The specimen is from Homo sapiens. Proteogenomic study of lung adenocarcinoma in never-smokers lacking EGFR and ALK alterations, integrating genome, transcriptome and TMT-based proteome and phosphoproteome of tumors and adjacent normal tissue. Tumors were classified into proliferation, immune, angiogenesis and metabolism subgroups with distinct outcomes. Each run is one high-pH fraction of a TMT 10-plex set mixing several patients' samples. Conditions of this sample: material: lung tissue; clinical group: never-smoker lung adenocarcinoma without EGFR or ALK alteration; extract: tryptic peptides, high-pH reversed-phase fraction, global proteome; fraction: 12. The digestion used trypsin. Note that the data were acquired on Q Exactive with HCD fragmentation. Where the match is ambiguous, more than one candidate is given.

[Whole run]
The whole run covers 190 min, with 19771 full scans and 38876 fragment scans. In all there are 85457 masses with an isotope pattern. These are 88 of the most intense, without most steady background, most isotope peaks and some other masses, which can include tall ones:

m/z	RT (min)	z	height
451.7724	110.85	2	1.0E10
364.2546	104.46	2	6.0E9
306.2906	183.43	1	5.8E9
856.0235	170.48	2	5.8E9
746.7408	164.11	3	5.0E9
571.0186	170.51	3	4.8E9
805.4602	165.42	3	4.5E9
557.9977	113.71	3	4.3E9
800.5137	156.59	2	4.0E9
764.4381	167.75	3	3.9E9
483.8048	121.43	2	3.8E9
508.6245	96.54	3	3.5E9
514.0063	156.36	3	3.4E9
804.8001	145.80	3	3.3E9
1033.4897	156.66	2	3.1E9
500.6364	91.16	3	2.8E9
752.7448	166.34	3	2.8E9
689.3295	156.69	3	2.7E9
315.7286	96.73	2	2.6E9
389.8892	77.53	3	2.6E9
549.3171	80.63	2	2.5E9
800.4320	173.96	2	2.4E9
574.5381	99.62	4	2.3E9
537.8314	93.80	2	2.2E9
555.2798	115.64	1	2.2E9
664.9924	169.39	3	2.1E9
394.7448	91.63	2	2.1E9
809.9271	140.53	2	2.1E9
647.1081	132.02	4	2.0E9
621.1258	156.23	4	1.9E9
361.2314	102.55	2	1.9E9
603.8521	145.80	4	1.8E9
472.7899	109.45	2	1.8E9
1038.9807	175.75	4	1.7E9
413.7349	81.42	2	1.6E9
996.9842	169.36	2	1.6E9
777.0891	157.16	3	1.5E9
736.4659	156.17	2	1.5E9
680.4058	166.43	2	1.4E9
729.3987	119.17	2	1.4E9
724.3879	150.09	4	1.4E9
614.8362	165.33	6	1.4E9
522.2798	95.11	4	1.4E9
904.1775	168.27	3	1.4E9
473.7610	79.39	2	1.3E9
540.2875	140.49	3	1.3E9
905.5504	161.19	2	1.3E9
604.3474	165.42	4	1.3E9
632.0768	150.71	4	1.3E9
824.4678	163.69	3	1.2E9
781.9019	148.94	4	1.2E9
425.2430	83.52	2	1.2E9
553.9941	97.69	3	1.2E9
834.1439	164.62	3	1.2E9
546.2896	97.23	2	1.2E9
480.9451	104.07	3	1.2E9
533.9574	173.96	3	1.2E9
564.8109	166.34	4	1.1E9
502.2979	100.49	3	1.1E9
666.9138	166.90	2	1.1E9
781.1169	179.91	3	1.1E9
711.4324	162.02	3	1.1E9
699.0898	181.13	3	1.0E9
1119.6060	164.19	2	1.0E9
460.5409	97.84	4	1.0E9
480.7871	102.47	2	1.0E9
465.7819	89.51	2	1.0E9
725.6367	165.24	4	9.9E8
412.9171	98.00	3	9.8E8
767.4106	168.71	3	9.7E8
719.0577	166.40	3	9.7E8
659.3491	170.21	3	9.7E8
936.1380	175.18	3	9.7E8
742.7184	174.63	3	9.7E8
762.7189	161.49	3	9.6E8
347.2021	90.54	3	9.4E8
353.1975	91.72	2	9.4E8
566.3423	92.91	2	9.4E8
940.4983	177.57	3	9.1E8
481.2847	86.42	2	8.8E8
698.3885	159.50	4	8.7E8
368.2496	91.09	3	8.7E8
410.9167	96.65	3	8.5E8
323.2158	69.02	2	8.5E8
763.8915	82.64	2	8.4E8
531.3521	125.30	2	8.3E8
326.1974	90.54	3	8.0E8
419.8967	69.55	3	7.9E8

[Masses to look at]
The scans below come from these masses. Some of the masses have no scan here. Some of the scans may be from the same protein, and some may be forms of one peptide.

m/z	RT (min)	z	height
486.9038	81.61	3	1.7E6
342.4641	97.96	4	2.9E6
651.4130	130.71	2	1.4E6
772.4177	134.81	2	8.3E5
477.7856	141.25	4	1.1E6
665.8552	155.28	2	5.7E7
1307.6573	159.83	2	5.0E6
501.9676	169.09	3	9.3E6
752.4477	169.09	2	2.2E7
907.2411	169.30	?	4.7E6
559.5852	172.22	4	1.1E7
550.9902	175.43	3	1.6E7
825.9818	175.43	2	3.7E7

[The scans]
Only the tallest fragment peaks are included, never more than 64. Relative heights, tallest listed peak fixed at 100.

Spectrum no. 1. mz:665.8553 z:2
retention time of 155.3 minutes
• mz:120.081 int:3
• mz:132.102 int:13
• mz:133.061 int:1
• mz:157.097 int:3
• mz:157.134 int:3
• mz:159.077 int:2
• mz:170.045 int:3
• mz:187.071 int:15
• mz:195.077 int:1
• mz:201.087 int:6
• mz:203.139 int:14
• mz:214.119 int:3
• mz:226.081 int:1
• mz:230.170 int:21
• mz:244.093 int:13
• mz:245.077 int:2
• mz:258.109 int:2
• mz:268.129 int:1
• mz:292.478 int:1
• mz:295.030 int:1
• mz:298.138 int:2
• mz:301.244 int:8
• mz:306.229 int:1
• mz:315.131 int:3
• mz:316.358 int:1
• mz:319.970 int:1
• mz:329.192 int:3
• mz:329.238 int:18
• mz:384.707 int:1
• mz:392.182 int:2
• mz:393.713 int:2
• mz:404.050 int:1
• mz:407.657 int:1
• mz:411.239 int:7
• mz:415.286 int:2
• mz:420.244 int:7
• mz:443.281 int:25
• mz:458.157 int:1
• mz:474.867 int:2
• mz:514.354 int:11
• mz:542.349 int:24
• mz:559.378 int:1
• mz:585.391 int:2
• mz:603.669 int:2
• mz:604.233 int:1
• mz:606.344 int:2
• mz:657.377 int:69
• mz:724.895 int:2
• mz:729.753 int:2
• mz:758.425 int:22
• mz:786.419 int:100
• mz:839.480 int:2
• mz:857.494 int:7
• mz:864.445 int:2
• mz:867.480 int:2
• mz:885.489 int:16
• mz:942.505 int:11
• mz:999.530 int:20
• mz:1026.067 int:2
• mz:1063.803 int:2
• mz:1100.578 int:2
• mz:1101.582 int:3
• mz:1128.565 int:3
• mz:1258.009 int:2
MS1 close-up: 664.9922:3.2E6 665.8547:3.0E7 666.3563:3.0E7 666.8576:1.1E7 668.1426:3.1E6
First choice: (+229.16)-VNVDEVGGEAL (99%)
From: Hemoglobin subunit beta (HBB, P68871) (or a close relative)
Annotated peaks:
• mz:120.081 int:3 unassigned
• mz:132.102 int:13 y1
• mz:133.061 int:1 unassigned
• mz:157.097 int:3 int VG
• mz:157.134 int:3 unassigned
• mz:159.077 int:2 int GE-CO
• mz:170.045 int:3 unassigned
• mz:187.071 int:15 int GE
• mz:195.077 int:1 unassigned
• mz:201.087 int:6 int EA
• mz:203.139 int:14 y2
• mz:214.119 int:3 int NV
• mz:226.081 int:1 int GGE-H2O
• mz:230.170 int:21 cleaved tag
• mz:244.093 int:13 int GGE
• mz:245.077 int:2 int DE
• mz:258.109 int:2 int GEA
• mz:268.129 int:1 unassigned
• mz:292.478 int:1 unassigned
• mz:295.030 int:1 unassigned
• mz:298.138 int:2 unassigned
• mz:301.244 int:8 a1
• mz:306.229 int:1 unassigned
• mz:315.131 int:3 int GGEA
• mz:316.358 int:1 unassigned
• mz:319.970 int:1 unassigned
• mz:329.192 int:3 unassigned
• mz:329.238 int:18 b1
• mz:384.707 int:1 unassigned
• mz:392.182 int:2 unassigned
• mz:393.713 int:2 unassigned
• mz:404.050 int:1 unassigned
• mz:407.657 int:1 unassigned
• mz:411.239 int:7 unassigned
• mz:415.286 int:2 a2
• mz:420.244 int:7 unassigned
• mz:443.281 int:25 b2
• mz:458.157 int:1 unassigned
• mz:474.867 int:2 unassigned
• mz:514.354 int:11 a3
• mz:542.349 int:24 b3
• mz:559.378 int:1 unassigned
• mz:585.391 int:2 unassigned
• mz:603.669 int:2 unassigned
• mz:604.233 int:1 unassigned
• mz:606.344 int:2 unassigned
• mz:657.377 int:69 b4
• mz:724.895 int:2 unassigned
• mz:729.753 int:2 unassigned
• mz:758.425 int:22 a5
• mz:786.419 int:100 b5
• mz:839.480 int:2 unassigned
• mz:857.494 int:7 a6
• mz:864.445 int:2 unassigned
• mz:867.480 int:2 b6-H2O
• mz:885.489 int:16 b6
• mz:942.505 int:11 b7
• mz:999.530 int:20 b8
• mz:1026.067 int:2 unassigned
• mz:1063.803 int:2 unassigned
• mz:1100.578 int:2 a9
• mz:1101.582 int:3 a9 M+1
• mz:1128.565 int:3 b9
• mz:1258.009 int:2 unassigned

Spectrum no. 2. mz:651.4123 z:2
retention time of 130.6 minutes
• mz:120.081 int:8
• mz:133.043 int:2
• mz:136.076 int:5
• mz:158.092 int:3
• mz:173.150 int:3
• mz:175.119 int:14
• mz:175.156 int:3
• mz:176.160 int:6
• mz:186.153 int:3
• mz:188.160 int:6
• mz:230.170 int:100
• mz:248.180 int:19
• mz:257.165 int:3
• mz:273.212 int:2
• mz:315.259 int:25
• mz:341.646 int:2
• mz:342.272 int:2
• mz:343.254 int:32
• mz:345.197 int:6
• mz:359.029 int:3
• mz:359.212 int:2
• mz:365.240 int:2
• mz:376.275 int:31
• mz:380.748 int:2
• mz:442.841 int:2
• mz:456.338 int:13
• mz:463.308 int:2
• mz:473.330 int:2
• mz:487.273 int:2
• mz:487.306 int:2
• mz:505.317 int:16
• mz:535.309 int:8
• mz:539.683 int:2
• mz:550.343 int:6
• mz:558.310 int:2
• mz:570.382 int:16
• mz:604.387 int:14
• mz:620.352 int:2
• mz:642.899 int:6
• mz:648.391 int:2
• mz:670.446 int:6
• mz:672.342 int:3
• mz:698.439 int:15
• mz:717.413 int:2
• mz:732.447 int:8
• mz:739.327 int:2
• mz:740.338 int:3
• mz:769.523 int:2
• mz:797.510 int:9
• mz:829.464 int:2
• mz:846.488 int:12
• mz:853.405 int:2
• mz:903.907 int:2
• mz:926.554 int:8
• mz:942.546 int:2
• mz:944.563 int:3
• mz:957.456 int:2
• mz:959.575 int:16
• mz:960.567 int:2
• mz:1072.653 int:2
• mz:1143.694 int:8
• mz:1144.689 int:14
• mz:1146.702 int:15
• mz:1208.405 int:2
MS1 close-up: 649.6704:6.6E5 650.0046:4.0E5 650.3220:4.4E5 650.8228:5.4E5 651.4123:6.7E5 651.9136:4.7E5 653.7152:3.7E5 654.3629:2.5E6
First choice: (+229.16)-ILNQVEK(+229.16) (99%)
From: Rap guanine nucleotide exchange factor 2 (RAPGEF2, Q9Y4G8)
Annotated peaks:
• mz:120.081 int:8 unassigned
• mz:133.043 int:2 unassigned
• mz:136.076 int:5 unassigned
• mz:158.092 int:3 unassigned
• mz:173.150 int:3 unassigned
• mz:175.119 int:14 unassigned
• mz:175.156 int:3 unassigned
• mz:176.160 int:6 unassigned
• mz:186.153 int:3 unassigned
• mz:188.160 int:6 unassigned
• mz:230.170 int:100 cleaved tag
• mz:248.180 int:19 unassigned
• mz:257.165 int:3 unassigned
• mz:273.212 int:2 unassigned
• mz:315.259 int:25 a1
• mz:341.646 int:2 unassigned
• mz:342.272 int:2 unassigned
• mz:343.254 int:32 b1
• mz:345.197 int:6 unassigned
• mz:359.029 int:3 unassigned
• mz:359.212 int:2 unassigned
• mz:365.240 int:2 unassigned
• mz:376.275 int:31 y1
• mz:380.748 int:2 unassigned
• mz:442.841 int:2 unassigned
• mz:456.338 int:13 b2
• mz:463.308 int:2 unassigned
• mz:473.330 int:2 unassigned
• mz:487.273 int:2 unassigned
• mz:487.306 int:2 y2-H2O
• mz:505.317 int:16 y2
• mz:535.309 int:8 unassigned
• mz:539.683 int:2 unassigned
• mz:550.343 int:6 unassigned
• mz:558.310 int:2 unassigned
• mz:570.382 int:16 b3
• mz:604.387 int:14 y3
• mz:620.352 int:2 unassigned
• mz:642.899 int:6 prec-NH3 2+
• mz:648.391 int:2 unassigned
• mz:670.446 int:6 a4
• mz:672.342 int:3 unassigned
• mz:698.439 int:15 b4
• mz:717.413 int:2 unassigned
• mz:732.447 int:8 y4
• mz:739.327 int:2 unassigned
• mz:740.338 int:3 unassigned
• mz:769.523 int:2 unassigned
• mz:797.510 int:9 b5
• mz:829.464 int:2 y5-NH3
• mz:846.488 int:12 y5
• mz:853.405 int:2 unassigned
• mz:903.907 int:2 unassigned
• mz:926.554 int:8 b6
• mz:942.546 int:2 y6-NH3
• mz:944.563 int:3 unassigned
• mz:957.456 int:2 unassigned
• mz:959.575 int:16 y6
• mz:960.567 int:2 unassigned
• mz:1072.653 int:2 unassigned
• mz:1143.694 int:8 unassigned
• mz:1144.689 int:14 unassigned
• mz:1146.702 int:15 unassigned
• mz:1208.405 int:2 unassigned

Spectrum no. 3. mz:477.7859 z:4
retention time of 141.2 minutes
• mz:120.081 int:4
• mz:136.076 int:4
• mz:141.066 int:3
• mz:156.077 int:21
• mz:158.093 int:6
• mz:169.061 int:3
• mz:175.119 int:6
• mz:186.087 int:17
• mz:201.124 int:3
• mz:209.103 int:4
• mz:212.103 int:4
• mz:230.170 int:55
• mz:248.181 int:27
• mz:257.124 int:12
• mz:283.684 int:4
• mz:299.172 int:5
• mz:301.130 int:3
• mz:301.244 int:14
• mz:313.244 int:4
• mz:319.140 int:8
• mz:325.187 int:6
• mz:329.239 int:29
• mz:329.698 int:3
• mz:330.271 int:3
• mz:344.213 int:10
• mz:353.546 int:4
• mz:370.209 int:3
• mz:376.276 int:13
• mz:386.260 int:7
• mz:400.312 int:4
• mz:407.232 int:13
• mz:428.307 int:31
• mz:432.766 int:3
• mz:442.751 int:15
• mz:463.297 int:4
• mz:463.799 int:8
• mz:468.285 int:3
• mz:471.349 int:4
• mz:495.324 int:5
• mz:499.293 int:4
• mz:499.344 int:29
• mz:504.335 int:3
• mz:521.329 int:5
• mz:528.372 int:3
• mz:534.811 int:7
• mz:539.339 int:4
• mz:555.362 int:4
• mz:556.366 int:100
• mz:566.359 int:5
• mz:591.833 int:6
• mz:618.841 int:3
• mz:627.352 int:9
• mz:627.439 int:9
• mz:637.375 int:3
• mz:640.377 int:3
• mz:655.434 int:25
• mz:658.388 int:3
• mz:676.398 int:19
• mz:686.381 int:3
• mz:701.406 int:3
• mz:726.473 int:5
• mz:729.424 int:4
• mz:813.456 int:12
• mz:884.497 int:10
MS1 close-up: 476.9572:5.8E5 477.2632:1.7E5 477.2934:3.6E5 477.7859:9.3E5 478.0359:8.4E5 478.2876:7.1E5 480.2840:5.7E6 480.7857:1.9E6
First choice: (+229.16)-VVAGVANALAHK(+229.16)YH (99%)
From: Hemoglobin subunit beta (HBB, P68871) (or a close relative)
Annotated peaks:
• mz:120.081 int:4 unassigned
• mz:136.076 int:4 imm(Y)
• mz:141.066 int:3 unassigned
• mz:156.077 int:21 y1
• mz:158.093 int:6 int AN-CO
• mz:169.061 int:3 unassigned
• mz:175.119 int:6 unassigned
• mz:186.087 int:17 int AN
• mz:201.124 int:3 unassigned
• mz:209.103 int:4 int AH
• mz:212.103 int:4 unassigned
• mz:230.170 int:55 cleaved tag
• mz:248.181 int:27 unassigned
• mz:257.124 int:12 int ANA
• mz:283.684 int:4 unassigned
• mz:299.172 int:5 int NAL
• mz:301.130 int:3 y2-H2O
• mz:301.244 int:14 a1
• mz:313.244 int:4 unassigned
• mz:319.140 int:8 y2
• mz:325.187 int:6 unassigned
• mz:329.239 int:29 b1
• mz:329.698 int:3 unassigned
• mz:330.271 int:3 unassigned
• mz:344.213 int:10 unassigned
• mz:353.546 int:4 unassigned
• mz:370.209 int:3 int ANAL
• mz:376.276 int:13 unassigned
• mz:386.260 int:7 unassigned
• mz:400.312 int:4 a2
• mz:407.232 int:13 y4 2+
• mz:428.307 int:31 b2
• mz:432.766 int:3 unassigned
• mz:442.751 int:15 y5 2+
• mz:463.297 int:4 unassigned
• mz:463.799 int:8 unassigned
• mz:468.285 int:3 unassigned
• mz:471.349 int:4 a3
• mz:495.324 int:5 int HK(+229.16)
• mz:499.293 int:4 y6 2+
• mz:499.344 int:29 b3
• mz:504.335 int:3 unassigned
• mz:521.329 int:5 int K(+229.16)Y
• mz:528.372 int:3 a4
• mz:534.811 int:7 y7 2+
• mz:539.339 int:4 unassigned
• mz:555.362 int:4 unassigned
• mz:556.366 int:100 b4
• mz:566.359 int:5 int AHK(+229.16)
• mz:591.833 int:6 y8 2+
• mz:618.841 int:3 y9-NH3 2+
• mz:627.352 int:9 y9 2+
• mz:627.439 int:9 a5
• mz:637.375 int:3 unassigned
• mz:640.377 int:3 unassigned
• mz:655.434 int:25 b5
• mz:658.388 int:3 y3-H2O
• mz:676.398 int:19 y3
• mz:686.381 int:3 unassigned
• mz:701.406 int:3 unassigned
• mz:726.473 int:5 b6
• mz:729.424 int:4 int AHK(+229.16)Y
• mz:813.456 int:12 y4
• mz:884.497 int:10 y5

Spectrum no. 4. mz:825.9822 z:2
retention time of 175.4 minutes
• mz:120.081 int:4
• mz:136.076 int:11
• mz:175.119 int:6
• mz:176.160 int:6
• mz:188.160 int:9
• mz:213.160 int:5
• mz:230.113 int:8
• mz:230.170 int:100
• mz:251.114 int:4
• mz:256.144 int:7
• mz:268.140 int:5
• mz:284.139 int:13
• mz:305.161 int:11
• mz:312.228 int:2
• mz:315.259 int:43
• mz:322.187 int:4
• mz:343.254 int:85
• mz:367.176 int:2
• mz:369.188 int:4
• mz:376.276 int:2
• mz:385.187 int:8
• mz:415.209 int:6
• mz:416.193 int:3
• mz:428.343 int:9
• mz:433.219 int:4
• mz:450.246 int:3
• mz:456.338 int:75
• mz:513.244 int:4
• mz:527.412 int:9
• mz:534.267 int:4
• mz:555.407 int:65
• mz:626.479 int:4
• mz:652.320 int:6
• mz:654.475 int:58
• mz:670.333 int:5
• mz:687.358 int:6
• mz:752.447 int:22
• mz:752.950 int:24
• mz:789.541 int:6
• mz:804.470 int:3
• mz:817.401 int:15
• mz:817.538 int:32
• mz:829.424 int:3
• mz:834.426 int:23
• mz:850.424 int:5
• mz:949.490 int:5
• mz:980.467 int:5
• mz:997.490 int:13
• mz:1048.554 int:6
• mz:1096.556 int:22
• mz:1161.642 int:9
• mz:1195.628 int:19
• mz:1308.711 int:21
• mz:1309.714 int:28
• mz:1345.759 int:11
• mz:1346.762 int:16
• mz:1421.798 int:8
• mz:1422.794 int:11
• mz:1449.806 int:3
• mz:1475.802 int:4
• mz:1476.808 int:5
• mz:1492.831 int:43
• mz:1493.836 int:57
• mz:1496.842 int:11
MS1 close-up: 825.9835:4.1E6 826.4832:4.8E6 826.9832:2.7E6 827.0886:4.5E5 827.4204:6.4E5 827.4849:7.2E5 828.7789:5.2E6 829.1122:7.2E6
First choice: (+229.16)-LLVVYPWTQRF (99%)
From: Hemoglobin subunit beta (HBB, P68871) (or a close relative)
Annotated peaks:
• mz:120.081 int:4 imm(F)
• mz:136.076 int:11 imm(Y)
• mz:175.119 int:6 unassigned
• mz:176.160 int:6 unassigned
• mz:188.160 int:9 unassigned
• mz:213.160 int:5 int LV
• mz:230.113 int:8 int TQ
• mz:230.170 int:100 cleaved tag
• mz:251.114 int:4 unassigned
• mz:256.144 int:7 int PW-CO
• mz:268.140 int:5 unassigned
• mz:284.139 int:13 int PW
• mz:305.161 int:11 y2-NH3
• mz:312.228 int:2 int LVV
• mz:315.259 int:43 a1
• mz:322.187 int:4 y2
• mz:343.254 int:85 b1
• mz:367.176 int:2 int PWT-H2O
• mz:369.188 int:4 y5 2+
• mz:376.276 int:2 unassigned
• mz:385.187 int:8 int PWT
• mz:415.209 int:6 unassigned
• mz:416.193 int:3 int WTQ
• mz:428.343 int:9 a2
• mz:433.219 int:4 y3-NH3
• mz:450.246 int:3 y3
• mz:456.338 int:75 b2
• mz:513.244 int:4 int PWTQ
• mz:527.412 int:9 a3
• mz:534.267 int:4 y4-NH3
• mz:555.407 int:65 b3
• mz:626.479 int:4 a4
• mz:652.320 int:6 unassigned
• mz:654.475 int:58 b4
• mz:670.333 int:5 unassigned
• mz:687.358 int:6 unassigned
• mz:752.447 int:22 unassigned
• mz:752.950 int:24 unassigned
• mz:789.541 int:6 a5
• mz:804.470 int:3 unassigned
• mz:817.401 int:15 y6-NH3
• mz:817.538 int:32 b5
• mz:829.424 int:3 unassigned
• mz:834.426 int:23 y6
• mz:850.424 int:5 unassigned
• mz:949.490 int:5 unassigned
• mz:980.467 int:5 y7-NH3
• mz:997.490 int:13 y7
• mz:1048.554 int:6 unassigned
• mz:1096.556 int:22 y8
• mz:1161.642 int:9 unassigned
• mz:1195.628 int:19 y9
• mz:1308.711 int:21 y10
• mz:1309.714 int:28 y10 M+1
• mz:1345.759 int:11 unassigned
• mz:1346.762 int:16 unassigned
• mz:1421.798 int:8 unassigned
• mz:1422.794 int:11 unassigned
• mz:1449.806 int:3 unassigned
• mz:1475.802 int:4 unassigned
• mz:1476.808 int:5 unassigned
• mz:1492.831 int:43 unassigned
• mz:1493.836 int:57 unassigned
• mz:1496.842 int:11 unassigned

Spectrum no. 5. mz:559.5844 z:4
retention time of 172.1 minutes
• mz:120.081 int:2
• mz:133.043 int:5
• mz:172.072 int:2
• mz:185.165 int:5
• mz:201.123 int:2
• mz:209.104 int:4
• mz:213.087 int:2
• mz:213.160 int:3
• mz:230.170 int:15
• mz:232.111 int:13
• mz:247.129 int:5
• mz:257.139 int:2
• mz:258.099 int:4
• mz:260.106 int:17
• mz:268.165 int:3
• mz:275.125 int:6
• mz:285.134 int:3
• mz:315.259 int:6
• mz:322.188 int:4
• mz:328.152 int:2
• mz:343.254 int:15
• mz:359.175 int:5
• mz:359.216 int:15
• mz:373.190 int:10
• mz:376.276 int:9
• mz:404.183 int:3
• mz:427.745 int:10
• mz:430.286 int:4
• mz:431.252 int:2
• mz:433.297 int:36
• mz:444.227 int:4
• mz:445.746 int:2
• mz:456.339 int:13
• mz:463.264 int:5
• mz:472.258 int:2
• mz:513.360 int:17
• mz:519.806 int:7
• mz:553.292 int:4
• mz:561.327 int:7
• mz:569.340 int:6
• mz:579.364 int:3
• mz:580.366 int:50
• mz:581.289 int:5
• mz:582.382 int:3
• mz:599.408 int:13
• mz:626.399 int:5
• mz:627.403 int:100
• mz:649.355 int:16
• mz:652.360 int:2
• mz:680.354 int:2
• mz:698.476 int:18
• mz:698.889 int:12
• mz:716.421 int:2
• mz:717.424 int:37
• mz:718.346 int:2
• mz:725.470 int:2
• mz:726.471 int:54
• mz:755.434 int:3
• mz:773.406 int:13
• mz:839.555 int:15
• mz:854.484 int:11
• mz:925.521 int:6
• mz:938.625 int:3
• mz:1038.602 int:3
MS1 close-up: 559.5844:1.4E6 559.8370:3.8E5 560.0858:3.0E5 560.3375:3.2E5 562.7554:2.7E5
First choice: (+229.16)-LLGNVLVC(+57.02)VLAHHFGK(+229.16) (99%)
From: Hemoglobin subunit beta (HBB, P68871) (or a close relative)
Annotated peaks:
• mz:120.081 int:2 imm(F)
• mz:133.043 int:5 imm(C(cam))
• mz:172.072 int:2 int GN
• mz:185.165 int:5 int VL-CO
• mz:201.123 int:2 unassigned
• mz:209.104 int:4 int AH
• mz:213.087 int:2 unassigned
• mz:213.160 int:3 int VL
• mz:230.170 int:15 cleaved tag
• mz:232.111 int:13 int VC(+57.02)-CO
• mz:247.129 int:5 int HH-CO
• mz:257.139 int:2 int HF-CO
• mz:258.099 int:4 unassigned
• mz:260.106 int:17 int VC(+57.02)
• mz:268.165 int:3 unassigned
• mz:275.125 int:6 int HH
• mz:285.134 int:3 int HF
• mz:315.259 int:6 a1
• mz:322.188 int:4 int LAH
• mz:328.152 int:2 unassigned
• mz:343.254 int:15 b1
• mz:359.175 int:5 int VC(+57.02)V
• mz:359.216 int:15 y4 2+
• mz:373.190 int:10 int LVC(+57.02)
• mz:376.276 int:9 y1
• mz:404.183 int:3 unassigned
• mz:427.745 int:10 y5 2+
• mz:430.286 int:4 unassigned
• mz:431.252 int:2 unassigned
• mz:433.297 int:36 y2
• mz:444.227 int:4 int C(+57.02)VLA
• mz:445.746 int:2 unassigned
• mz:456.339 int:13 b2
• mz:463.264 int:5 y6 2+
• mz:472.258 int:2 int VLVC(+57.02)
• mz:513.360 int:17 b3
• mz:519.806 int:7 y7 2+
• mz:553.292 int:4 unassigned
• mz:561.327 int:7 unassigned
• mz:569.340 int:6 y8 2+
• mz:579.364 int:3 unassigned
• mz:580.366 int:50 y3
• mz:581.289 int:5 unassigned
• mz:582.382 int:3 unassigned
• mz:599.408 int:13 a4
• mz:626.399 int:5 unassigned
• mz:627.403 int:100 b4
• mz:649.355 int:16 y9 2+
• mz:652.360 int:2 unassigned
• mz:680.354 int:2 unassigned
• mz:698.476 int:18 a5
• mz:698.889 int:12 y10 2+
• mz:716.421 int:2 unassigned
• mz:717.424 int:37 y4
• mz:718.346 int:2 unassigned
• mz:725.470 int:2 unassigned
• mz:726.471 int:54 b5
• mz:755.434 int:3 y11 2+
• mz:773.406 int:13 unassigned
• mz:839.555 int:15 b6
• mz:854.484 int:11 y5
• mz:925.521 int:6 y6
• mz:938.625 int:3 b7
• mz:1038.602 int:3 y7

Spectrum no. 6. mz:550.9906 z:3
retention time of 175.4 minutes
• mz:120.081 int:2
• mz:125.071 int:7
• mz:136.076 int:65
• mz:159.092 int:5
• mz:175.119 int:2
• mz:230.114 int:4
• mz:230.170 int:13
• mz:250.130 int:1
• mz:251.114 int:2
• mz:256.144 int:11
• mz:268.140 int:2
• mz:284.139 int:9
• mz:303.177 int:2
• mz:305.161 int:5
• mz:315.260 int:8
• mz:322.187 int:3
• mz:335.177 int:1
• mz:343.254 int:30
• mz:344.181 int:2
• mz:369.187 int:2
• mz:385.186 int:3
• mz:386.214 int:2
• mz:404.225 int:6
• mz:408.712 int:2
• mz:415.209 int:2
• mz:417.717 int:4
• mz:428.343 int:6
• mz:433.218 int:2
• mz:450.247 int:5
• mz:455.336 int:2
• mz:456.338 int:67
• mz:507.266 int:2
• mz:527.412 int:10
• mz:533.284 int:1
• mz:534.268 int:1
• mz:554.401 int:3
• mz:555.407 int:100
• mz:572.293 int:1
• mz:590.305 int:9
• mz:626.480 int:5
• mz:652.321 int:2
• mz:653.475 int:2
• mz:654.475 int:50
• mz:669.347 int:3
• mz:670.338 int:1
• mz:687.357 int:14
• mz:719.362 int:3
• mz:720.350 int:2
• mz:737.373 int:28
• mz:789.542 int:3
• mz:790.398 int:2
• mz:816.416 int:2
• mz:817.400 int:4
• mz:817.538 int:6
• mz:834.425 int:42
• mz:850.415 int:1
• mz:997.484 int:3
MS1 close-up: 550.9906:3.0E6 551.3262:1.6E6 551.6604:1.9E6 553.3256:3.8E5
The same neutral mass as scan 4, in a different charge state and at about the same time. Shared peaks include that scan's b3, b4, b5, y2, y3, y5 2+, y6 and y7.
First choice: (+229.16)-LLVVYPWTQRF (99%)
From: Hemoglobin subunit beta (HBB, P68871) (or a close relative)
Annotated peaks:
• mz:120.081 int:2 imm(F)
• mz:125.071 int:7 unassigned
• mz:136.076 int:65 imm(Y)
• mz:159.092 int:5 imm(W)
• mz:175.119 int:2 unassigned
• mz:230.114 int:4 int TQ
• mz:230.170 int:13 cleaved tag
• mz:250.130 int:1 unassigned
• mz:251.114 int:2 unassigned
• mz:256.144 int:11 int PW-CO
• mz:268.140 int:2 unassigned
• mz:284.139 int:9 int PW
• mz:303.177 int:2 unassigned
• mz:305.161 int:5 y2-NH3
• mz:315.260 int:8 a1
• mz:322.187 int:3 y2
• mz:335.177 int:1 unassigned
• mz:343.254 int:30 b1
• mz:344.181 int:2 unassigned
• mz:369.187 int:2 y5 2+
• mz:385.186 int:3 int PWT
• mz:386.214 int:2 int TQR
• mz:404.225 int:6 unassigned
• mz:408.712 int:2 y6-H2O 2+
• mz:415.209 int:2 unassigned
• mz:417.717 int:4 y6 2+
• mz:428.343 int:6 a2
• mz:433.218 int:2 y3-NH3
• mz:450.247 int:5 y3
• mz:455.336 int:2 unassigned
• mz:456.338 int:67 b2
• mz:507.266 int:2 unassigned
• mz:527.412 int:10 a3
• mz:533.284 int:1 y4-H2O
• mz:534.268 int:1 y4-NH3
• mz:554.401 int:3 unassigned
• mz:555.407 int:100 b3
• mz:572.293 int:1 int WTQR
• mz:590.305 int:9 unassigned
• mz:626.480 int:5 a4
• mz:652.321 int:2 unassigned
• mz:653.475 int:2 unassigned
• mz:654.475 int:50 b4
• mz:669.347 int:3 int PWTQR
• mz:670.338 int:1 unassigned
• mz:687.357 int:14 unassigned
• mz:719.362 int:3 y5-H2O
• mz:720.350 int:2 y5-NH3
• mz:737.373 int:28 y5
• mz:789.542 int:3 a5
• mz:790.398 int:2 unassigned
• mz:816.416 int:2 y6-H2O
• mz:817.400 int:4 y6-NH3
• mz:817.538 int:6 b5
• mz:834.425 int:42 y6
• mz:850.415 int:1 unassigned
• mz:997.484 int:3 y7

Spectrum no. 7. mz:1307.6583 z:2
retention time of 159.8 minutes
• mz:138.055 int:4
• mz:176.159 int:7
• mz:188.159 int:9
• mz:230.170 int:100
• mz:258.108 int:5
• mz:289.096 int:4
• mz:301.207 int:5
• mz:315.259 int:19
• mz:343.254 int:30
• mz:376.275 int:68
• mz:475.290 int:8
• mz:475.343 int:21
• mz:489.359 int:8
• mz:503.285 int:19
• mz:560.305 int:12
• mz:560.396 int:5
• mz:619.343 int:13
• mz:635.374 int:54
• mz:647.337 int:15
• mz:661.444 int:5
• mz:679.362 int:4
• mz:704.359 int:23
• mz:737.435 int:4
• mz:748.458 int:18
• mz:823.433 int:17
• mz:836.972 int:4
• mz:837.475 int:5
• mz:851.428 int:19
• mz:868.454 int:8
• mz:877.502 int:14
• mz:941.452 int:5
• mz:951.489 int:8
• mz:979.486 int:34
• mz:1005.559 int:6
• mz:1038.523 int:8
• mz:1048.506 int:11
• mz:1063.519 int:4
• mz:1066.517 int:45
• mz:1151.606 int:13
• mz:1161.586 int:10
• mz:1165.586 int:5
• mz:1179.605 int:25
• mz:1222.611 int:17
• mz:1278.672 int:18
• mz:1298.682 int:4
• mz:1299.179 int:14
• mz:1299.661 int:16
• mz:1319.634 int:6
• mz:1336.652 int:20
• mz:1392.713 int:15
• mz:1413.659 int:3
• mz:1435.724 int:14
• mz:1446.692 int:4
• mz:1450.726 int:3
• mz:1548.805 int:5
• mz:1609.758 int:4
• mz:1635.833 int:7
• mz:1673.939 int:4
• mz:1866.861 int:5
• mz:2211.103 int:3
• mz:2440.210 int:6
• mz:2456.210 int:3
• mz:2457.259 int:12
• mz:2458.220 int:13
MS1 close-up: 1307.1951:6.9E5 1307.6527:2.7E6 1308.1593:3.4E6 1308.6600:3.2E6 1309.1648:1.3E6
First choice: (+229.16)-LC(+57.02)GSGFQSIVNGC(+57.02)QEIC(+57.02)VK(+229.16) (99%)
From: 3-ketoacyl-CoA thiolase, mitochondrial (ACAA2, P42765)
Annotated peaks:
• mz:138.055 int:4 unassigned
• mz:176.159 int:7 unassigned
• mz:188.159 int:9 unassigned
• mz:230.170 int:100 cleaved tag
• mz:258.108 int:5 int QE
• mz:289.096 int:4 int C(+57.02)Q
• mz:301.207 int:5 unassigned
• mz:315.259 int:19 a1
• mz:343.254 int:30 b1
• mz:376.275 int:68 y1
• mz:475.290 int:8 a2
• mz:475.343 int:21 y2
• mz:489.359 int:8 unassigned
• mz:503.285 int:19 b2
• mz:560.305 int:12 b3
• mz:560.396 int:5 unassigned
• mz:619.343 int:13 a4
• mz:635.374 int:54 y3
• mz:647.337 int:15 b4
• mz:661.444 int:5 unassigned
• mz:679.362 int:4 unassigned
• mz:704.359 int:23 b5
• mz:737.435 int:4 unassigned
• mz:748.458 int:18 y4
• mz:823.433 int:17 a6
• mz:836.972 int:4 unassigned
• mz:837.475 int:5 unassigned
• mz:851.428 int:19 b6
• mz:868.454 int:8 unassigned
• mz:877.502 int:14 y5
• mz:941.452 int:5 unassigned
• mz:951.489 int:8 a7
• mz:979.486 int:34 b7
• mz:1005.559 int:6 y6
• mz:1038.523 int:8 a8
• mz:1048.506 int:11 b8-H2O
• mz:1063.519 int:4 unassigned
• mz:1066.517 int:45 b8
• mz:1151.606 int:13 a9
• mz:1161.586 int:10 b9-H2O
• mz:1165.586 int:5 y7
• mz:1179.605 int:25 b9
• mz:1222.611 int:17 y8
• mz:1278.672 int:18 b10
• mz:1298.682 int:4 unassigned
• mz:1299.179 int:14 unassigned
• mz:1299.661 int:16 unassigned
• mz:1319.634 int:6 y9-NH3
• mz:1336.652 int:20 y9
• mz:1392.713 int:15 b11
• mz:1413.659 int:3 unassigned
• mz:1435.724 int:14 y10
• mz:1446.692 int:4 unassigned
• mz:1450.726 int:3 unassigned
• mz:1548.805 int:5 y11
• mz:1609.758 int:4 b13
• mz:1635.833 int:7 y12
• mz:1673.939 int:4 unassigned
• mz:1866.861 int:5 b15
• mz:2211.103 int:3 unassigned
• mz:2440.210 int:6 unassigned
• mz:2456.210 int:3 unassigned
• mz:2457.259 int:12 unassigned
• mz:2458.220 int:13 unassigned

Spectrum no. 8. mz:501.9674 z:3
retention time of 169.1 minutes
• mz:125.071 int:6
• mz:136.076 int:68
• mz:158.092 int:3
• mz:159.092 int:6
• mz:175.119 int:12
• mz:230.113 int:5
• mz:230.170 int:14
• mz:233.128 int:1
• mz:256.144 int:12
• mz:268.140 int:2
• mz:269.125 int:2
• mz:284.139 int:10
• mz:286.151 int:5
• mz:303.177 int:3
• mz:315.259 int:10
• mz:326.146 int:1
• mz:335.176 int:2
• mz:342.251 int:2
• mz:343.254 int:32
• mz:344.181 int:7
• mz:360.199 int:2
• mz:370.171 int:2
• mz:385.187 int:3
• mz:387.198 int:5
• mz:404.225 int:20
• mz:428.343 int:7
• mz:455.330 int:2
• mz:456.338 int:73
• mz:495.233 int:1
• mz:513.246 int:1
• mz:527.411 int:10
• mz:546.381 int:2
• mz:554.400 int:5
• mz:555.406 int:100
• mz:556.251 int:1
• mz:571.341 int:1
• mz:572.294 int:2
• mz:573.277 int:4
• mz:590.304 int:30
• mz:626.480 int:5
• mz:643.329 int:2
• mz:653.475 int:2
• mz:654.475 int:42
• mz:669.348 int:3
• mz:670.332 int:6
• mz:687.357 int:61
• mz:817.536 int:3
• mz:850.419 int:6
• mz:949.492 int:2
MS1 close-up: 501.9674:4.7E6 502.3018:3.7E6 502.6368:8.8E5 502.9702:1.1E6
Compared with scan 4, the neutral mass is about 147.07 Da lighter. The peaks in common include scan 4's b1, b2, b3, b4 and b5. Shifted by that mass: that scan's y2 to 175.119 (y1 here), y3 to 303.177 (y2 here), y6 to 687.357 (y5 here), y7 to 850.419 (y6 here), y8 to 949.492 (y7 here).
First choice: (+229.16)-LLVVYPWTQR (99%)
From: Hemoglobin subunit beta (HBB, P68871) (or a close relative)
Annotated peaks:
• mz:125.071 int:6 unassigned
• mz:136.076 int:68 imm(Y)
• mz:158.092 int:3 y1-NH3
• mz:159.092 int:6 imm(W)
• mz:175.119 int:12 y1
• mz:230.113 int:5 int TQ
• mz:230.170 int:14 cleaved tag
• mz:233.128 int:1 unassigned
• mz:256.144 int:12 int PW-CO
• mz:268.140 int:2 unassigned
• mz:269.125 int:2 unassigned
• mz:284.139 int:10 int PW
• mz:286.151 int:5 y2-NH3
• mz:303.177 int:3 y2
• mz:315.259 int:10 a1
• mz:326.146 int:1 unassigned
• mz:335.176 int:2 y5-H2O 2+
• mz:342.251 int:2 unassigned
• mz:343.254 int:32 b1
• mz:344.181 int:7 y5 2+
• mz:360.199 int:2 unassigned
• mz:370.171 int:2 unassigned
• mz:385.187 int:3 int PWT
• mz:387.198 int:5 y3-NH3
• mz:404.225 int:20 y3
• mz:428.343 int:7 a2
• mz:455.330 int:2 unassigned
• mz:456.338 int:73 b2
• mz:495.233 int:1 unassigned
• mz:513.246 int:1 int PWTQ
• mz:527.411 int:10 a3
• mz:546.381 int:2 unassigned
• mz:554.400 int:5 unassigned
• mz:555.406 int:100 b3
• mz:556.251 int:1 unassigned
• mz:571.341 int:1 unassigned
• mz:572.294 int:2 y4-H2O
• mz:573.277 int:4 y4-NH3
• mz:590.304 int:30 y4
• mz:626.480 int:5 a4
• mz:643.329 int:2 unassigned
• mz:653.475 int:2 unassigned
• mz:654.475 int:42 b4
• mz:669.348 int:3 y5-H2O
• mz:670.332 int:6 y5-NH3
• mz:687.357 int:61 y5
• mz:817.536 int:3 b5
• mz:850.419 int:6 y6
• mz:949.492 int:2 y7

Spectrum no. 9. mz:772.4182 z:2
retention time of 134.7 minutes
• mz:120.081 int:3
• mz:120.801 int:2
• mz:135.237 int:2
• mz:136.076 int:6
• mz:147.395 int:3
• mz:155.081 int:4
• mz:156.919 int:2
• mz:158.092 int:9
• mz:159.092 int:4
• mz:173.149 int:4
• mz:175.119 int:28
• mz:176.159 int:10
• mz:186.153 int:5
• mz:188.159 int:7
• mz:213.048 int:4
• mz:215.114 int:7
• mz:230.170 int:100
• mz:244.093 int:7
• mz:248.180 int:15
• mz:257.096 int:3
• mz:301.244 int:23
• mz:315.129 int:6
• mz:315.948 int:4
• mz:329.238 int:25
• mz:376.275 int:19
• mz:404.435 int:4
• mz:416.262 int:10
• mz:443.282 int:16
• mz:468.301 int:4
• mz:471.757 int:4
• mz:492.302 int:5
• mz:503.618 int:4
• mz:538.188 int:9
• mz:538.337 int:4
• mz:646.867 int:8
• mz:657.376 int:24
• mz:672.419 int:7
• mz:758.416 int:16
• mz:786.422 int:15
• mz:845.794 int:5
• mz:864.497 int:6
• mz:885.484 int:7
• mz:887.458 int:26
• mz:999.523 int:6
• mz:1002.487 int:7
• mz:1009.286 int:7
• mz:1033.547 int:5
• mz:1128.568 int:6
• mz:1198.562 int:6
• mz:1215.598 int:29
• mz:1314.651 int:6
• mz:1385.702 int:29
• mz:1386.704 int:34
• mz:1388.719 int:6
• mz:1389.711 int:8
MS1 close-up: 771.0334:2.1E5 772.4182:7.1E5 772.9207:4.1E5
Relative to scan 1, this peptide measures about 213.13 Da heavier. Recurring here: scan 1's b1, b2, b4, b5, b6, b8 and b9. Shifted by that mass: scan 1's y2 to 416.262 (y4 here).
First choice: (+229.16)-VNVDEVGGEALGR (99%)
From: Hemoglobin subunit beta (HBB, P68871) (or a close relative)
Annotated peaks:
• mz:120.081 int:3 unassigned
• mz:120.801 int:2 unassigned
• mz:135.237 int:2 unassigned
• mz:136.076 int:6 unassigned
• mz:147.395 int:3 unassigned
• mz:155.081 int:4 unassigned
• mz:156.919 int:2 unassigned
• mz:158.092 int:9 y1-NH3
• mz:159.092 int:4 unassigned
• mz:173.149 int:4 unassigned
• mz:175.119 int:28 y1
• mz:176.159 int:10 unassigned
• mz:186.153 int:5 unassigned
• mz:188.159 int:7 unassigned
• mz:213.048 int:4 unassigned
• mz:215.114 int:7 y2-NH3
• mz:230.170 int:100 cleaved tag
• mz:244.093 int:7 int GGE
• mz:248.180 int:15 unassigned
• mz:257.096 int:3 unassigned
• mz:301.244 int:23 a1
• mz:315.129 int:6 int GGEA
• mz:315.948 int:4 unassigned
• mz:329.238 int:25 b1
• mz:376.275 int:19 unassigned
• mz:404.435 int:4 unassigned
• mz:416.262 int:10 y4
• mz:443.282 int:16 b2
• mz:468.301 int:4 unassigned
• mz:471.757 int:4 unassigned
• mz:492.302 int:5 unassigned
• mz:503.618 int:4 unassigned
• mz:538.188 int:9 unassigned
• mz:538.337 int:4 unassigned
• mz:646.867 int:8 unassigned
• mz:657.376 int:24 b4
• mz:672.419 int:7 unassigned
• mz:758.416 int:16 y8
• mz:786.422 int:15 b5
• mz:845.794 int:5 unassigned
• mz:864.497 int:6 unassigned
• mz:885.484 int:7 b6
• mz:887.458 int:26 y9
• mz:999.523 int:6 b8
• mz:1002.487 int:7 y10
• mz:1009.286 int:7 unassigned
• mz:1033.547 int:5 unassigned
• mz:1128.568 int:6 b9
• mz:1198.562 int:6 y12-NH3
• mz:1215.598 int:29 y12
• mz:1314.651 int:6 unassigned
• mz:1385.702 int:29 unassigned
• mz:1386.704 int:34 unassigned
• mz:1388.719 int:6 unassigned
• mz:1389.711 int:8 unassigned

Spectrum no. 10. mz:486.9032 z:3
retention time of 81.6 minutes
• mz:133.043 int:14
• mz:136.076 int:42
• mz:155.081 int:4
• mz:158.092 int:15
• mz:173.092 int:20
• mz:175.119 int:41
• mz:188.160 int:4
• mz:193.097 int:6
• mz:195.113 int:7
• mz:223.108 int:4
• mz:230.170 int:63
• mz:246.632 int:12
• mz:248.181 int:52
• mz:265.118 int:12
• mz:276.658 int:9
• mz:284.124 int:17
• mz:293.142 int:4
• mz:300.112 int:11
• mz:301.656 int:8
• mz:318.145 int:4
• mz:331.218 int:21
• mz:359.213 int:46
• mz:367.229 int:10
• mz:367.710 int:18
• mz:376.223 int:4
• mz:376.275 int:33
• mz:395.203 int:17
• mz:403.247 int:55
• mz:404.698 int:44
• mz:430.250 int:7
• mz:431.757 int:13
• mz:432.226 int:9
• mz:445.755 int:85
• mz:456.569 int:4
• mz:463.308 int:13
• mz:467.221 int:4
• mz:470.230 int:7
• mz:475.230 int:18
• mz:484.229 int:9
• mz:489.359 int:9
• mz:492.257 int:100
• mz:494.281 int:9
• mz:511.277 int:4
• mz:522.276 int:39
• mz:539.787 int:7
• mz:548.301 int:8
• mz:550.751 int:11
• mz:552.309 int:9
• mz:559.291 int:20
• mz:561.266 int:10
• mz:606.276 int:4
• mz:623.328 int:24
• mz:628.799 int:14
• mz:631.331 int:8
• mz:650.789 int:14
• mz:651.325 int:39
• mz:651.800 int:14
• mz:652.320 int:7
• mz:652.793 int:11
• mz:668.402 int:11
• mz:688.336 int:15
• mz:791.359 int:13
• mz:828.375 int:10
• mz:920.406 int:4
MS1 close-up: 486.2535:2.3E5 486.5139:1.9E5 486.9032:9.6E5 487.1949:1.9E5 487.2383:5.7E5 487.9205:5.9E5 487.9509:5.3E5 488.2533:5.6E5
First choice: (+229.16)-EYEC(+57.02)RPGYR (99%)
From: Complement decay-accelerating factor (CD55, P08174)
Annotated peaks:
• mz:133.043 int:14 imm(C(cam))
• mz:136.076 int:42 imm(Y)
• mz:155.081 int:4 int PG
• mz:158.092 int:15 y1-NH3
• mz:173.092 int:20 unassigned
• mz:175.119 int:41 y1
• mz:188.160 int:4 unassigned
• mz:193.097 int:6 unassigned
• mz:195.113 int:7 unassigned
• mz:223.108 int:4 unassigned
• mz:230.170 int:63 cleaved tag
• mz:246.632 int:12 y4 2+
• mz:248.181 int:52 unassigned
• mz:265.118 int:12 unassigned
• mz:276.658 int:9 unassigned
• mz:284.124 int:17 unassigned
• mz:293.142 int:4 unassigned
• mz:300.112 int:11 unassigned
• mz:301.656 int:8 unassigned
• mz:318.145 int:4 int PGY
• mz:331.218 int:21 a1
• mz:359.213 int:46 b1
• mz:367.229 int:10 unassigned
• mz:367.710 int:18 unassigned
• mz:376.223 int:4 unassigned
• mz:376.275 int:33 unassigned
• mz:395.203 int:17 y3
• mz:403.247 int:55 unassigned
• mz:404.698 int:44 y6 2+
• mz:430.250 int:7 unassigned
• mz:431.757 int:13 unassigned
• mz:432.226 int:9 unassigned
• mz:445.755 int:85 unassigned
• mz:456.569 int:4 unassigned
• mz:463.308 int:13 unassigned
• mz:467.221 int:4 unassigned
• mz:470.230 int:7 unassigned
• mz:475.230 int:18 y4-NH3
• mz:484.229 int:9 b5 2+
• mz:489.359 int:9 unassigned
• mz:492.257 int:100 y4
• mz:494.281 int:9 a2
• mz:511.277 int:4 unassigned
• mz:522.276 int:39 b2
• mz:539.787 int:7 unassigned
• mz:548.301 int:8 unassigned
• mz:550.751 int:11 y8 2+
• mz:552.309 int:9 unassigned
• mz:559.291 int:20 unassigned
• mz:561.266 int:10 b7 2+
• mz:606.276 int:4 unassigned
• mz:623.328 int:24 a3
• mz:628.799 int:14 unassigned
• mz:631.331 int:8 y5-NH3
• mz:650.789 int:14 unassigned
• mz:651.325 int:39 b3
• mz:651.800 int:14 unassigned
• mz:652.320 int:7 unassigned
• mz:652.793 int:11 unassigned
• mz:668.402 int:11 unassigned
• mz:688.336 int:15 unassigned
• mz:791.359 int:13 y6-NH3
• mz:828.375 int:10 unassigned
• mz:920.406 int:4 y7-NH3

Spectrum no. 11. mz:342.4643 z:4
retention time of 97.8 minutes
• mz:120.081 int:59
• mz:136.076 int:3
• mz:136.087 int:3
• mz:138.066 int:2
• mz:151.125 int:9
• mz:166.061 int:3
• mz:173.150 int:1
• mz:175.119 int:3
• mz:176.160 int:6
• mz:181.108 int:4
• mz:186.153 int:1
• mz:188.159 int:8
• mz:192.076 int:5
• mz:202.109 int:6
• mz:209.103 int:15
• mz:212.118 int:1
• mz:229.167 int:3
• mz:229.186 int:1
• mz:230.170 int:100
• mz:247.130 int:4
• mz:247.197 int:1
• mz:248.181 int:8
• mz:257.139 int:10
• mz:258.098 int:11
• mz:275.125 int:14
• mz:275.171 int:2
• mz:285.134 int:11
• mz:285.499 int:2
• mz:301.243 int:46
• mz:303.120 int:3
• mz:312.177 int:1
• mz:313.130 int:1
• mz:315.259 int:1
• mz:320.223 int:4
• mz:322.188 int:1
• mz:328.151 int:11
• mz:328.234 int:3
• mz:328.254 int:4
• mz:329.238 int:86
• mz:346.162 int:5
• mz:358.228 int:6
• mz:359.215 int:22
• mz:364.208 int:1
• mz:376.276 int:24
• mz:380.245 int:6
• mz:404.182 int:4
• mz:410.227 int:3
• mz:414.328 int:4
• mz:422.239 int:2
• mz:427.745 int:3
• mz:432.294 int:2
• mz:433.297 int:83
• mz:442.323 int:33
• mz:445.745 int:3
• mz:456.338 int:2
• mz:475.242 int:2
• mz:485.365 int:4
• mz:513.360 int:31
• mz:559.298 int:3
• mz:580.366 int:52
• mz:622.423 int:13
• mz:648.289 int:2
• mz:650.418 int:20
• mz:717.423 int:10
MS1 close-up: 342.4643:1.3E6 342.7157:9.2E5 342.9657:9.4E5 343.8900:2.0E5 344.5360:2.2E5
Relative to scan 5, this peptide measures about 868.48 Da lighter. Recurring here: that scan's y1, y2, y3, y4, y4 2+ and y5 2+.
First choice: (+229.16)-VLAHHFGK(+229.16) (99%)
From: Hemoglobin subunit beta (HBB, P68871) (or a close relative)
Annotated peaks:
• mz:120.081 int:59 imm(F)
• mz:136.076 int:3 unassigned
• mz:136.087 int:3 unassigned
• mz:138.066 int:2 unassigned
• mz:151.125 int:9 unassigned
• mz:166.061 int:3 unassigned
• mz:173.150 int:1 unassigned
• mz:175.119 int:3 unassigned
• mz:176.160 int:6 unassigned
• mz:181.108 int:4 int AH-CO
• mz:186.153 int:1 unassigned
• mz:188.159 int:8 unassigned
• mz:192.076 int:5 unassigned
• mz:202.109 int:6 unassigned
• mz:209.103 int:15 int AH
• mz:212.118 int:1 unassigned
• mz:229.167 int:3 unassigned
• mz:229.186 int:1 unassigned
• mz:230.170 int:100 cleaved tag
• mz:247.130 int:4 int HH-CO
• mz:247.197 int:1 unassigned
• mz:248.181 int:8 unassigned
• mz:257.139 int:10 int HF-CO
• mz:258.098 int:11 unassigned
• mz:275.125 int:14 int HH
• mz:275.171 int:2 unassigned
• mz:285.134 int:11 int HF
• mz:285.499 int:2 y5 3+
• mz:301.243 int:46 a1
• mz:303.120 int:3 unassigned
• mz:312.177 int:1 unassigned
• mz:313.130 int:1 unassigned
• mz:315.259 int:1 unassigned
• mz:320.223 int:4 unassigned
• mz:322.188 int:1 int LAH
• mz:328.151 int:11 unassigned
• mz:328.234 int:3 unassigned
• mz:328.254 int:4 unassigned
• mz:329.238 int:86 b1
• mz:346.162 int:5 int AHH
• mz:358.228 int:6 unassigned
• mz:359.215 int:22 y4 2+
• mz:364.208 int:1 unassigned
• mz:376.276 int:24 y1
• mz:380.245 int:6 unassigned
• mz:404.182 int:4 unassigned
• mz:410.227 int:3 unassigned
• mz:414.328 int:4 a2
• mz:422.239 int:2 unassigned
• mz:427.745 int:3 y5 2+
• mz:432.294 int:2 unassigned
• mz:433.297 int:83 y2
• mz:442.323 int:33 b2
• mz:445.745 int:3 unassigned
• mz:456.338 int:2 unassigned
• mz:475.242 int:2 unassigned
• mz:485.365 int:4 a3
• mz:513.360 int:31 b3
• mz:559.298 int:3 unassigned
• mz:580.366 int:52 y3
• mz:622.423 int:13 a4
• mz:648.289 int:2 unassigned
• mz:650.418 int:20 b4
• mz:717.423 int:10 y4

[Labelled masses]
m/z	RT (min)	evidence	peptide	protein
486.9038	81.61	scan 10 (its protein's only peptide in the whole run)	(+229.16)-EYEC(+57.02)RPGYR	CD55 (rests on one peptide)
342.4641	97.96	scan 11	(+229.16)-VLAHHFGK(+229.16)	HBB (or a close relative)
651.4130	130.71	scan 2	(+229.16)-ILNQVEK(+229.16)	RAPGEF2
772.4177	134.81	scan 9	(+229.16)-VNVDEVGGEALGR	HBB (or a close relative)
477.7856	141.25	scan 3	(+229.16)-VVAGVANALAHK(+229.16)YH	HBB (or a close relative)
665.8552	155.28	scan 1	(+229.16)-VNVDEVGGEAL	HBB (or a close relative)
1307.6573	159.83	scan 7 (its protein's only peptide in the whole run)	(+229.16)-LC(+57.02)GSGFQSIVNGC(+57.02)QEIC(+57.02)VK(+229.16)	ACAA2 (rests on one peptide)
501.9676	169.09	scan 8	(+229.16)-LLVVYPWTQR	HBB (or a close relative)
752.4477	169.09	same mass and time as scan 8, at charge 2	(+229.16)-LLVVYPWTQR	HBB (or a close relative)
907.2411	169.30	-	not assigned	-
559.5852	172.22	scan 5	(+229.16)-LLGNVLVC(+57.02)VLAHHFGK(+229.16)	HBB (or a close relative)
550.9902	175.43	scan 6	(+229.16)-LLVVYPWTQRF	HBB (or a close relative)
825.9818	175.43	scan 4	(+229.16)-LLVVYPWTQRF	HBB (or a close relative)

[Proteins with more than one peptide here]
- Scans 1, 3, 4, 5, 6, 8, 9 and 11: 7 peptides of Hemoglobin subunit beta (HBB, P68871). These scans cover residues 19-42, 106-121 and 134-147 of its 147 residues. 3 of the peptides could also come from a close relative.